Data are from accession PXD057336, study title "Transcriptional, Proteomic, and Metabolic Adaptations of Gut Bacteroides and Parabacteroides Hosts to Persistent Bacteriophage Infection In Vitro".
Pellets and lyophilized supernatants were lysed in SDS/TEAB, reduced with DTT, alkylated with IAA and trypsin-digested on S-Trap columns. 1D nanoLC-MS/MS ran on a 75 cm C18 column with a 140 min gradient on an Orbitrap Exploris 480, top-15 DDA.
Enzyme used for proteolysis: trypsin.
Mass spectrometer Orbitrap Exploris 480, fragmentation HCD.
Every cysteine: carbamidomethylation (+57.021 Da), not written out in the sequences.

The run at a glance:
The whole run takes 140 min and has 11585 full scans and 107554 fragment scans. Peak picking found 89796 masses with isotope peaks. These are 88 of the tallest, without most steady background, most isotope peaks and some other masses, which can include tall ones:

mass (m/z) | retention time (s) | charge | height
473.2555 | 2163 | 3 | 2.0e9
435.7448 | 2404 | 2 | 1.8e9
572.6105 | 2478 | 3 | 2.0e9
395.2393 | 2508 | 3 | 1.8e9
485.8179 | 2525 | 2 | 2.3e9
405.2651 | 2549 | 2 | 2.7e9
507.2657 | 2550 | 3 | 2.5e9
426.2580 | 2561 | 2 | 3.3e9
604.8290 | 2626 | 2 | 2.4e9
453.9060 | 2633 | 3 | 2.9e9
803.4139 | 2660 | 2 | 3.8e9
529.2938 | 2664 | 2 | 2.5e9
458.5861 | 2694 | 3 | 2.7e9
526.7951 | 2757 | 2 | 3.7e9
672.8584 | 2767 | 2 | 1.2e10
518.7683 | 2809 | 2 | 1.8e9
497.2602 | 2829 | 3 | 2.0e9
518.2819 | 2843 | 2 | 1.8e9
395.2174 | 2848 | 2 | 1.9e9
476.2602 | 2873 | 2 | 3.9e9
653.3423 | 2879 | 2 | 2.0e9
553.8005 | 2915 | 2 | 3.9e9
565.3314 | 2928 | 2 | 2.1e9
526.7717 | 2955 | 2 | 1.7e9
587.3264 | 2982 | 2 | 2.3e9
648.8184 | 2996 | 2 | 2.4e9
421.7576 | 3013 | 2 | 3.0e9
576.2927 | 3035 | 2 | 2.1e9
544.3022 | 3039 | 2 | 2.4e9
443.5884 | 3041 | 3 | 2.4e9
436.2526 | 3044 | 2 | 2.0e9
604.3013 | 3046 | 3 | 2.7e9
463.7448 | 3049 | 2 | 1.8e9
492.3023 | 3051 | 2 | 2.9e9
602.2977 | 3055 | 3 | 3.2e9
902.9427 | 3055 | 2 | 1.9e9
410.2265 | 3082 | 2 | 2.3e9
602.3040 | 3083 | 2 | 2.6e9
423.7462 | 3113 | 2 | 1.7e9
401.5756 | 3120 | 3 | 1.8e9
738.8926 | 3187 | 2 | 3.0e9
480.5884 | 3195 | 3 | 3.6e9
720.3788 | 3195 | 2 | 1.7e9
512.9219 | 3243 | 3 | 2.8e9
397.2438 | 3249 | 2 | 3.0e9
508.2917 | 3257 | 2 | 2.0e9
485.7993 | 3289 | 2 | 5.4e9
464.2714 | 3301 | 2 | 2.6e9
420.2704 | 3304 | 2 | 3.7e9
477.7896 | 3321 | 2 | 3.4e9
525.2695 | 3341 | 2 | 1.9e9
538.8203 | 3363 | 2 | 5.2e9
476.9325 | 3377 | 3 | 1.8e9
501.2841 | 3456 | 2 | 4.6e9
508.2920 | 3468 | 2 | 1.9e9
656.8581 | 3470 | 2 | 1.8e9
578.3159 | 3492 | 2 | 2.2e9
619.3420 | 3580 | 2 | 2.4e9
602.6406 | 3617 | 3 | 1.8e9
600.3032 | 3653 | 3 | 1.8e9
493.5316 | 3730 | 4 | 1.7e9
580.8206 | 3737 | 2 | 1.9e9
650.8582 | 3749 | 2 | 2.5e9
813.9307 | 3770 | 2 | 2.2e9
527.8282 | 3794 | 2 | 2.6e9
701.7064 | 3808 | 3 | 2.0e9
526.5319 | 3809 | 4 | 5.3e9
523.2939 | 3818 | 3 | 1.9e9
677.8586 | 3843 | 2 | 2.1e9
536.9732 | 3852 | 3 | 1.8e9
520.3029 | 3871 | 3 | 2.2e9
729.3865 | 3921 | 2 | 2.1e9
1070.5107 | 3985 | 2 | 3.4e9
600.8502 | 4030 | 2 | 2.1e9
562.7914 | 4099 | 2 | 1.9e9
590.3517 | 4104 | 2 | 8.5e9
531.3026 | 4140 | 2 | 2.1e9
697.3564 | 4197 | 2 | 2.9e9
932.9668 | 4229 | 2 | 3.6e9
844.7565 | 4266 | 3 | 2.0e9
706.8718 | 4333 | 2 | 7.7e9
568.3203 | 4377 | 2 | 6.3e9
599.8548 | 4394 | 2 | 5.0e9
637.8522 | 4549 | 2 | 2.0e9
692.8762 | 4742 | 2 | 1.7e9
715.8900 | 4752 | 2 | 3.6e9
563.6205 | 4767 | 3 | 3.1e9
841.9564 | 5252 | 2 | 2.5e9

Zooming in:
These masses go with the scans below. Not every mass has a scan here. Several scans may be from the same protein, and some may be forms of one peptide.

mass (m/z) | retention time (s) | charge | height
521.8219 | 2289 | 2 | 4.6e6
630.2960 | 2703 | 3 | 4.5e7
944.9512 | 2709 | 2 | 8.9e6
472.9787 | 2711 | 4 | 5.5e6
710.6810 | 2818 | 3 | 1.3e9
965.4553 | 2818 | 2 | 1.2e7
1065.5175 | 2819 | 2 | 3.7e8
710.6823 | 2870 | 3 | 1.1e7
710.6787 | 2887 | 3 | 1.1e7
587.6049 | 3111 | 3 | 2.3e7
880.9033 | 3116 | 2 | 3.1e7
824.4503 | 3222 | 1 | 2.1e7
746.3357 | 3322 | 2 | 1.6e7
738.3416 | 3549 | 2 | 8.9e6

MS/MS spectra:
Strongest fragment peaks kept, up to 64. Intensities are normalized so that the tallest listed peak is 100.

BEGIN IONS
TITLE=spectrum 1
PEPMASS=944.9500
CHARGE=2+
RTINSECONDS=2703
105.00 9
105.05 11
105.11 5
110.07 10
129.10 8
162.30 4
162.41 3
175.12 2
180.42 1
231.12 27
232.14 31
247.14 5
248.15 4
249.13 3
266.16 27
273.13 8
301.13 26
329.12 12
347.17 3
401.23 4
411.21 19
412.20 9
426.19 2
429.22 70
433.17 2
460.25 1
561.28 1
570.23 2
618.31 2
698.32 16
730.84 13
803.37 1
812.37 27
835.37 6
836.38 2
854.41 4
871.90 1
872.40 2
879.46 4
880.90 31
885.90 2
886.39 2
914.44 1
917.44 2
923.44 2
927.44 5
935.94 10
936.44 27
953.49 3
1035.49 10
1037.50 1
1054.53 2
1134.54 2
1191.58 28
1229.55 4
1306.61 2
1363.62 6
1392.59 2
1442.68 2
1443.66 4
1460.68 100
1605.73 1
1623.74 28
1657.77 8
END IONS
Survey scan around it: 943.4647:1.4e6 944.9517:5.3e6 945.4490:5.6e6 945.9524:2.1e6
Labelled peaks:
175.12: y1 +R
232.14: y2 +G
347.17: y3 +D
460.25: y4 +I
618.31: y6 +GT
835.37: y8 +GC
1035.49: y10 +VT
1134.54: y11 +V
1191.58: y12 +G
1306.61: y13 +D
1363.62: y14 +G
1460.68: y15 +P
730.84: y15^2+
1623.74: y16 +Y
812.37: y16^2+
880.90: y17^2+ +H
266.16: b2 +KH
429.22: b3 +Y
698.32: b6 +PGD
854.41: b8 +GV
953.49: b9 +V
1054.53: b10 +T
1657.77: b16
1442.68: y15-H2O
1443.66: y15-NH3
1605.73: y16-H2O
803.37: y16-H2O^2+
871.90: y17-H2O^2+
872.40: y17-NH3^2+
248.15: b2-H2O
249.13: b2-NH3
411.21: b3-H2O
412.20: b3-NH3
1037.50: b10-NH3
401.23: a3
935.94: prec-H2O^2+
273.13: int. HY-CO
301.13: int. HY
433.17: int. YPGD
110.07: Imm-H
Best match: KHYPGDGVVTGCGTIDGR
ID confidence: 99%
Other candidates: none found

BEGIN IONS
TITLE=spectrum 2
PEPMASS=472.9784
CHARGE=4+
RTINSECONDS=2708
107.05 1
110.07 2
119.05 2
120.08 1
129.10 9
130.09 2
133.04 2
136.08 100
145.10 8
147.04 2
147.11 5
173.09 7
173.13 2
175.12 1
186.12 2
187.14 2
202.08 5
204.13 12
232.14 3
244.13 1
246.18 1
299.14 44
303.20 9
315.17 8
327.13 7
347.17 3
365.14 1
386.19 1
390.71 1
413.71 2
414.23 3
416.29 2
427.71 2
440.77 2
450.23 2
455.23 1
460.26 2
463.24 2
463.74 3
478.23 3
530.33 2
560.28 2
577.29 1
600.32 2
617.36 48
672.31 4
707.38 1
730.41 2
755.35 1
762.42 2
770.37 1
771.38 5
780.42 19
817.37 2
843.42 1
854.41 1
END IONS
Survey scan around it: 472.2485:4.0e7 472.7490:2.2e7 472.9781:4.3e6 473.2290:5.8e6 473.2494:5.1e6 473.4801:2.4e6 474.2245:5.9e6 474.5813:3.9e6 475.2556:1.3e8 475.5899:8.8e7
Same neutral mass as scan 1, at another charge and at about the same time. The peaks in common include scan 1's b8, y1, y2, y3 and y4.
Labelled peaks:
175.12: y1 +R
232.14: y2 +G
347.17: y3 +D
460.26: y4 +I
755.35: b7
854.41: b8 +V
427.71: b8^2+
600.32: y6-H2O
817.37: y8-H2O
110.07: Imm-H
133.04: Imm-C(cam)
136.08: Imm-Y
Best match: KHYPGDGVVTGCGTIDGR
ID confidence: 90%
Other candidates: none found
Likely co-fragmented peptide: YYSNIVGK [z=2] - y1 147.11, y2 204.13, y3 303.20, b2 327.13, y4 416.29, y5 530.33, y6 617.36, y7 780.42

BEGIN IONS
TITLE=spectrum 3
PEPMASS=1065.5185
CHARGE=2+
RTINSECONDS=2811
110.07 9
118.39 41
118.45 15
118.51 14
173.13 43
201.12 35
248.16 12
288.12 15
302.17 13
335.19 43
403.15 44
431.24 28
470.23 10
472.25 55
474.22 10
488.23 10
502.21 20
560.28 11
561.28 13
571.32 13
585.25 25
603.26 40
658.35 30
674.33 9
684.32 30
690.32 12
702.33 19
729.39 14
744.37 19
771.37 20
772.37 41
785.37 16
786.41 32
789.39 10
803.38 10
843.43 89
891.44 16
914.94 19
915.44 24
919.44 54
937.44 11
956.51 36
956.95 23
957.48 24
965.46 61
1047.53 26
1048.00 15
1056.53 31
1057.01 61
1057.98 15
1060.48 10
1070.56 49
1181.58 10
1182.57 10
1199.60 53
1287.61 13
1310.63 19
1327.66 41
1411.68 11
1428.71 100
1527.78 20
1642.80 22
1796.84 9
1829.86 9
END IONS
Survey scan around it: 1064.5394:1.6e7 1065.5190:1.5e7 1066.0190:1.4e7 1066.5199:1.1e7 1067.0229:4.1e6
Labelled peaks:
248.16: y2 +TK
335.19: y3 +S
472.25: y4 +H
571.32: y5 +V
658.35: y6 +S
729.39: y7 +A
786.41: y8 +G
843.43: y9 +G
956.51: y10 +L
1070.56: y11 +N
1199.60: y12 +E
1327.66: y13 +Q
1428.71: y14 +T
1527.78: y15 +V
1642.80: y16 +D
914.94: y18^2+ +GE
965.46: y19^2+ +T
201.12: b2 +TV
302.17: b3 +T
488.23: b5 +GE
603.26: b6 +D
702.33: b7 +V
803.38: b8 +T
1060.48: b10 +QE
1287.61: b12 +NL
1181.58: y12-H2O
1182.57: y12-NH3
1310.63: y13-NH3
1411.68: y14-NH3
956.95: y19-NH3^2+
470.23: b5-H2O
585.25: b6-H2O
684.32: b7-H2O
785.37: b8-H2O
173.13: a2
674.33: a7
1057.01: prec-NH3^2+
288.12: int. TGE
403.15: int. TGED
110.07: Imm-H
915.44: y18^2+ isotope
Best match: TVTGEDVTQENLGGASVHSTK
ID confidence: 99%
Other candidates: none found

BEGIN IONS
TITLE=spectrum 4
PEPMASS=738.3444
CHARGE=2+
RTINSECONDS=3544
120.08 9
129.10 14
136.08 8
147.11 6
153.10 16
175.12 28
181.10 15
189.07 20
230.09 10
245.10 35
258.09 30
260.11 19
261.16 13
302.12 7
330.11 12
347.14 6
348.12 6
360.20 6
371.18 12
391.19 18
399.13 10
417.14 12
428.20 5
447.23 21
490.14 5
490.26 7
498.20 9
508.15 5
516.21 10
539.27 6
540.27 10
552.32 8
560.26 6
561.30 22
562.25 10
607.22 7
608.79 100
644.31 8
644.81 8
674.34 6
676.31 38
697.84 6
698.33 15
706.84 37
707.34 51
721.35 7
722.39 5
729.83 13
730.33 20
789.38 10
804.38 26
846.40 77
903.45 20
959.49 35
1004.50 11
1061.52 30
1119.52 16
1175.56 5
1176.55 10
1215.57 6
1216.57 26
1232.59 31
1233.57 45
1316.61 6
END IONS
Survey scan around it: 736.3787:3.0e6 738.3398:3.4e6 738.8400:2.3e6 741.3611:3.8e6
Labelled peaks:
175.12: y1 +R
360.20: y4 +GGA
447.23: y5 +S
562.25: y6 +D
789.38: y8 +IN
846.40: y9 +G
959.49: y10 +I
1119.52: y11 +C
560.26: y11^2+
1216.57: y12 +P
608.79: y12^2+
644.31: y13^2+ +A
189.07: b2 +MG
260.11: b3 +A
371.18: int. PCI
428.20: int. PCIG
644.81: y13^2+ isotope
Best match: MGAPCIGINDSGGAR
ID confidence: 90%
Other candidates: none found

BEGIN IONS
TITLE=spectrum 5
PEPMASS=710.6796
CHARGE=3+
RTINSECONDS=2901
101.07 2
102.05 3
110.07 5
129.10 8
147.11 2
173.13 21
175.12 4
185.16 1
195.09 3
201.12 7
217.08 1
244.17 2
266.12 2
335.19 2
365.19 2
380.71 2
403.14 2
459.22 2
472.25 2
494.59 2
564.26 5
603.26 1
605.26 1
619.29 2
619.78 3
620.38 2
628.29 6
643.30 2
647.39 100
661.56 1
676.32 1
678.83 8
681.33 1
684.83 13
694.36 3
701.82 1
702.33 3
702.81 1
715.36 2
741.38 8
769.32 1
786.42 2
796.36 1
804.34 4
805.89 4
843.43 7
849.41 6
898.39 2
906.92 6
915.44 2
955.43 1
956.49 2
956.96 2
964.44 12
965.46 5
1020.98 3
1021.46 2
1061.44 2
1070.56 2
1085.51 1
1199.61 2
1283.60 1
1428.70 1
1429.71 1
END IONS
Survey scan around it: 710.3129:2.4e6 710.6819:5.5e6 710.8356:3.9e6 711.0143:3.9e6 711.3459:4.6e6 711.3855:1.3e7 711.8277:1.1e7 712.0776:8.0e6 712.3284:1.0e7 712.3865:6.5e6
The same neutral mass as scan 3, at another charge, but 2 min later. Recurring here: that scan's b7, y3, y4, y9, y11, y12, y14 and y19^2+.
Labelled peaks:
147.11: y1 +K
335.19: y3 +ST
472.25: y4 +H
843.43: y9
1070.56: y11 +NL
1199.61: y12 +E
1428.70: y14 +TQ
965.46: y19^2+
201.12: b2 +TV
603.26: b6
702.33: b7 +V
129.10: y1-H2O
173.13: a2
403.14: int. TGED
101.07: Imm-Q
102.05: Imm-E
110.07: Imm-H
1429.71: y14 isotope
Best match: TVTGEDVTQENLGGASVHSTK
ID confidence: 99%
Other candidates: none found

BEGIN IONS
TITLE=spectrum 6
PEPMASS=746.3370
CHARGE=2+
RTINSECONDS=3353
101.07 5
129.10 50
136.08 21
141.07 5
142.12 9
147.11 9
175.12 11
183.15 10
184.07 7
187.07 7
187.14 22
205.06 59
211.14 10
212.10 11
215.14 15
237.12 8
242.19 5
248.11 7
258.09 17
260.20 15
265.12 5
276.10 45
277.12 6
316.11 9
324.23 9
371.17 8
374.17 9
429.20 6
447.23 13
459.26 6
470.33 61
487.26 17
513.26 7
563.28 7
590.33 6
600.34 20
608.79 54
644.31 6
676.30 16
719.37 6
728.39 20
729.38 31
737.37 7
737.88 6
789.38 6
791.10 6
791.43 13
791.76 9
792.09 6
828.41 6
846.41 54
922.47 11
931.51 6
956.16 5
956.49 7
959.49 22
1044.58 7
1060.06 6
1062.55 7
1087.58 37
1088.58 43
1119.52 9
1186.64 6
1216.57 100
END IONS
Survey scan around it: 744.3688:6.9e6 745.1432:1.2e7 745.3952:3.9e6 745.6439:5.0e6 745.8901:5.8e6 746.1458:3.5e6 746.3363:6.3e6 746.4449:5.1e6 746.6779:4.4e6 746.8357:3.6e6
Compared with scan 4, this peptide measures about 15.99 Da heavier. The peaks in common include scan 4's y5, y8, y9, y10, y11, y12, y12^2+ and y13^2+.
Labelled peaks:
175.12: y1 +R
447.23: y5
676.30: y7 +ND
789.38: y8 +I
846.41: y9 +G
959.49: y10 +I
1119.52: y11 +C
1216.57: y12 +P
608.79: y12^2+
644.31: y13^2+ +A
205.06: b2 +M(+15.99)G
276.10: b3 +A
141.07: b2-CH4SO
212.10: b3-CH4SO
258.09: b3-H2O
248.11: a3
371.17: int. PCI
Best match: M(+15.99)GAPCIGINDSGGAR
ID confidence: 99%
Other candidates: none found

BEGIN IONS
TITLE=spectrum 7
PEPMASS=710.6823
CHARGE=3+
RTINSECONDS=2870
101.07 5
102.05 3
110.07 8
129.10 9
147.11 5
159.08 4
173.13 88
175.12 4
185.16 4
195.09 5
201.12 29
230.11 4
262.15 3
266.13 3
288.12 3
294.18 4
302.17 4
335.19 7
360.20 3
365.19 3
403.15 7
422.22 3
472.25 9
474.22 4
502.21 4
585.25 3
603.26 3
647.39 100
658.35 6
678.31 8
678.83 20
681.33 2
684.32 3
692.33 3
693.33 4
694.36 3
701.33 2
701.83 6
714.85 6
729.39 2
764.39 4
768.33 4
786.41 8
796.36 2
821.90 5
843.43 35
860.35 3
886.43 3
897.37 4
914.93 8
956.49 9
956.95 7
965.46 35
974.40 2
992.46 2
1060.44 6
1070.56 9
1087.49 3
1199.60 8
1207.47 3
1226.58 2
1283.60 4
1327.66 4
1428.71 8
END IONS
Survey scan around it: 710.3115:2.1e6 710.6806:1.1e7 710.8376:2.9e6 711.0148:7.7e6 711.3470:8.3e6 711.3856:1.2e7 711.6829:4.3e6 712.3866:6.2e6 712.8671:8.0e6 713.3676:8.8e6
Same neutral mass as scan 3, in a different charge state. Shared peaks include that scan's y8, y9, y11, y12, y13, y14, y18^2+ and y19^2+.
Labelled peaks:
147.11: y1 +K
335.19: y3 +ST
472.25: y4 +H
658.35: y6 +SV
729.39: y7 +A
786.41: y8 +G
843.43: y9 +G
422.22: y9^2+
1070.56: y11 +NL
1199.60: y12 +E
1327.66: y13 +Q
1428.71: y14 +T
714.85: y14^2+
764.39: y15^2+ +V
821.90: y16^2+ +D
886.43: y17^2+ +E
914.93: y18^2+ +G
965.46: y19^2+ +T
201.12: b2 +TV
302.17: b3 +T
603.26: b6 +GED
992.46: b20^2+
129.10: y1-H2O
956.95: y19-NH3^2+
585.25: b6-H2O
684.32: b7-H2O
173.13: a2
159.08: int. TG
230.11: int. TQ
288.12: int. TGE
403.15: int. TGED
101.07: Imm-Q
102.05: Imm-E
110.07: Imm-H
Best match: TVTGEDVTQENLGGASVHSTK
ID confidence: 99%
Other candidates: none found
Likely co-fragmented peptide: VIM(+15.99)YEYNGGDSR [z=2] - y1 175.12, y2 262.15, b3 360.20, y7 768.33, y8 897.37, y9 1060.44, y10 1207.47

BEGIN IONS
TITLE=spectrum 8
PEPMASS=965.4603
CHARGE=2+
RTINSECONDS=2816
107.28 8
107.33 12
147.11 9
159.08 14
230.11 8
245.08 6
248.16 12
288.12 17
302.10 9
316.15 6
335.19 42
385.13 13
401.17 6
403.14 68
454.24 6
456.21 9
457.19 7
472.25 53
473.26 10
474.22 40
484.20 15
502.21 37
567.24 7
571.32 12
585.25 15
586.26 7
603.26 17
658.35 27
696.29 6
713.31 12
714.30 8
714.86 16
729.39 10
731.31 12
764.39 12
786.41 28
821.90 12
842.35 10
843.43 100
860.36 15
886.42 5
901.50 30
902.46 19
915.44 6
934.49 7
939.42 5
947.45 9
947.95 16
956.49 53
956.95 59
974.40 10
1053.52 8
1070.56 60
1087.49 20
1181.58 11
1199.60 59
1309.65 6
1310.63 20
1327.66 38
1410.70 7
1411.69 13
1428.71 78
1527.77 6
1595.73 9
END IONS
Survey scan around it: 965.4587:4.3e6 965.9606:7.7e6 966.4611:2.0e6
Against scan 5, this peptide measures about 200.11 Da lighter. Recurring here: scan 5's y1, y3, y4, y9, y11, y12 and y14. Shifted by that mass: that scan's b6 to 403.14 (b4 here), b7 to 502.21 (b5 here).
Labelled peaks:
147.11: y1 +K
248.16: y2 +T
335.19: y3 +S
472.25: y4 +H
571.32: y5 +V
658.35: y6 +S
729.39: y7 +A
786.41: y8 +G
843.43: y9 +G
1070.56: y11 +NL
1199.60: y12 +E
1327.66: y13 +Q
1428.71: y14 +T
714.86: y14^2+
1527.77: y15 +V
764.39: y15^2+
821.90: y16^2+ +D
886.42: y17^2+ +E
159.08: b2 +TG
288.12: b3 +E
403.14: b4 +D
502.21: b5 +V
603.26: b6 +T
731.31: b7 +Q
860.36: b8 +E
974.40: b9 +N
1087.49: b10 +L
1595.73: b16
454.24: y4-H2O
1053.52: y11-NH3
1181.58: y12-H2O
1309.65: y13-H2O
1310.63: y13-NH3
1410.70: y14-H2O
1411.69: y14-NH3
385.13: b4-H2O
484.20: b5-H2O
585.25: b6-H2O
713.31: b7-H2O
842.35: b8-H2O
474.22: a5
956.95: prec-NH3^2+
230.11: int. TQ
245.08: int. ED
302.10: int. GED
316.15: int. DVT
401.17: int. GEDV
Best match: TGEDVTQENLGGASVHSTK
ID confidence: 99%
Other candidates: none found

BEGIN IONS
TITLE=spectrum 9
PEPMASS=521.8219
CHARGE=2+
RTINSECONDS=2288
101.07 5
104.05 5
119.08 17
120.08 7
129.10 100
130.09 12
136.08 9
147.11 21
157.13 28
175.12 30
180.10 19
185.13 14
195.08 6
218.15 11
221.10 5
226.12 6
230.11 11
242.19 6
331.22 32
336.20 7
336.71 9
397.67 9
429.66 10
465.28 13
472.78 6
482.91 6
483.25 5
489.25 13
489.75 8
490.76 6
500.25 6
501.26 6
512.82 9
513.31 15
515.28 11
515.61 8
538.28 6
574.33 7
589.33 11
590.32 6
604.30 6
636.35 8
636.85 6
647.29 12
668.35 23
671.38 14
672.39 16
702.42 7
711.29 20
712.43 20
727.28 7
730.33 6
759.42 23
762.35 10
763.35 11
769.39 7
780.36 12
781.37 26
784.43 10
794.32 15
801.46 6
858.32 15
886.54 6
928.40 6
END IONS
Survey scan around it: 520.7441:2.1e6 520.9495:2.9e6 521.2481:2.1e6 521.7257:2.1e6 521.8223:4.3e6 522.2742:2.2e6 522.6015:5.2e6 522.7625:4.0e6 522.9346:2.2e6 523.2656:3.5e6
Labelled peaks:
175.12: y1 +R
331.22: y2 +R
801.46: y6
465.28: y7^2+ +K
242.19: b2 +IK
712.43: b6
784.43: y6-NH3
512.82: prec-H2O^2+
513.31: prec-NH3^2+
Best match: IKELIDRR
ID confidence: 98%
Other candidates: none found

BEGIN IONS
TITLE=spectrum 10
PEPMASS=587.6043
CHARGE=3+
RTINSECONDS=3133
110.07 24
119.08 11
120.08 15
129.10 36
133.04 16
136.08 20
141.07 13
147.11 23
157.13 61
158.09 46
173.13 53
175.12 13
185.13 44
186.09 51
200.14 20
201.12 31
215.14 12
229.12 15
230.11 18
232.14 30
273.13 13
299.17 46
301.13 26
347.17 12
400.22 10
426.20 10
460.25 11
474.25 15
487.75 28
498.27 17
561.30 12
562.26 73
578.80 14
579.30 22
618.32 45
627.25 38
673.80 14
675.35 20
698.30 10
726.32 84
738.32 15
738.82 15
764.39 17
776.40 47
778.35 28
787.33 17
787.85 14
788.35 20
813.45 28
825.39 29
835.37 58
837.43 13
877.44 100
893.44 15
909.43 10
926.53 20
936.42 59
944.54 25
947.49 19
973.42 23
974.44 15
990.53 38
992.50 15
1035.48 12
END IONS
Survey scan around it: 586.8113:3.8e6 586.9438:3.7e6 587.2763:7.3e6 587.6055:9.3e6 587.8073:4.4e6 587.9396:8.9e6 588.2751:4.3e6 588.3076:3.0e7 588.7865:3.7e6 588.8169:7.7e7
Against scan 2, the neutral mass is about 128.09 Da lighter. The peaks in common include scan 2's y1, y2, y3 and y4. Moved by the same mass: that scan's b7 to 627.25 (b6 here), b8 to 726.32 (b7 here).
Labelled peaks:
175.12: y1 +R
232.14: y2 +G
347.17: y3 +D
460.25: y4 +I
561.30: y5 +T
618.32: y6 +G
778.35: y7 +C
835.37: y8 +G
936.42: y9 +T
1035.48: y10 +V
301.13: b2 +HY
627.25: b6
726.32: b7 +V
825.39: b8 +V
158.09: y1-NH3
673.80: y14-NH3^2+
273.13: a2
426.20: int. PGDGV
110.07: Imm-H
133.04: Imm-C(cam)
136.08: Imm-Y
Best match: HYPGDGVVTGCGTIDGR
ID confidence: 99%
Other candidates: none found

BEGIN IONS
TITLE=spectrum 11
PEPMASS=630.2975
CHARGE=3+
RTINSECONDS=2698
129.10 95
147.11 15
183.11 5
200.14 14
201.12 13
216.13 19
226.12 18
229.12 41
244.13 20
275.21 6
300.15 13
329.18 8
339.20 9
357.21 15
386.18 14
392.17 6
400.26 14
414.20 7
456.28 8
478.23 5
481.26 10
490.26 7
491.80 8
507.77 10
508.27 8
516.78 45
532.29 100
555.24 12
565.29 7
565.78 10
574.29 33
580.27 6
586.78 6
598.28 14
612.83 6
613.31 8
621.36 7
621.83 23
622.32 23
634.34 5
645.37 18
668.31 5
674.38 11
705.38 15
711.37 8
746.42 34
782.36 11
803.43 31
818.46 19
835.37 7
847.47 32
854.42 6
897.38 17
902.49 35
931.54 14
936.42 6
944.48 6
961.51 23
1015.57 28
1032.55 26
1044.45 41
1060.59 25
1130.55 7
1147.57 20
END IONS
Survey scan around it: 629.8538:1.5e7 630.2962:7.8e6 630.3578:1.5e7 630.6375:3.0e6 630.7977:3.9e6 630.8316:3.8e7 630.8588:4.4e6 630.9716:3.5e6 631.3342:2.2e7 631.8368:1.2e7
Labelled peaks: no ion series assigned
Best match: no reliable match
Several fragments fit a peptide of similar m/z: DKLVEAINTQK [z=2] - y1 147.11, b2 244.13, b3 357.21, b4 456.28, y4 490.26, y6 674.38, y7 803.43, y8 902.49

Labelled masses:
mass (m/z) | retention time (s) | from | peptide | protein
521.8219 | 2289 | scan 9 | IKELIDRR | Propionyl-CoA carboxylase beta chain (A0A139KY64)
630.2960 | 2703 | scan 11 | unknown | -
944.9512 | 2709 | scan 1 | KHYPGDGVVTGCGTIDGR | Propionyl-CoA carboxylase beta chain (A0A139KY64)
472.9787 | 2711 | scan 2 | KHYPGDGVVTGCGTIDGR | Propionyl-CoA carboxylase beta chain (A0A139KY64)
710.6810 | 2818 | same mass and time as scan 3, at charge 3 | TVTGEDVTQENLGGASVHSTK | Propionyl-CoA carboxylase beta chain (A0A139KY64)
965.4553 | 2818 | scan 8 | TGEDVTQENLGGASVHSTK | Propionyl-CoA carboxylase beta chain (A0A139KY64)
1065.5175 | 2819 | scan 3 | TVTGEDVTQENLGGASVHSTK | Propionyl-CoA carboxylase beta chain (A0A139KY64)
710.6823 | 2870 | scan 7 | TVTGEDVTQENLGGASVHSTK | Propionyl-CoA carboxylase beta chain (A0A139KY64)
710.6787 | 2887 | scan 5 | TVTGEDVTQENLGGASVHSTK | Propionyl-CoA carboxylase beta chain (A0A139KY64)
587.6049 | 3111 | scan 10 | HYPGDGVVTGCGTIDGR | Propionyl-CoA carboxylase beta chain (A0A139KY64)
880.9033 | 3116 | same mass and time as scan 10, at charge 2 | HYPGDGVVTGCGTIDGR | Propionyl-CoA carboxylase beta chain (A0A139KY64)
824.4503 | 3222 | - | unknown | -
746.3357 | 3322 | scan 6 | M(+15.99)GAPCIGINDSGGAR | Propionyl-CoA carboxylase beta chain (A0A139KY64)
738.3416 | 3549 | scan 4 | MGAPCIGINDSGGAR | Propionyl-CoA carboxylase beta chain (A0A139KY64)

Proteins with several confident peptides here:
- Scans 1, 2, 3, 4, 5, 6, 7, 8, 9 and 10: 6 peptides of Propionyl-CoA carboxylase beta chain (DW712_15605, A0A139KY64, Bacteroides intestinalis). These scans cover residues 8-15, 70-87, 121-135 and 203-223 of its 517 residues.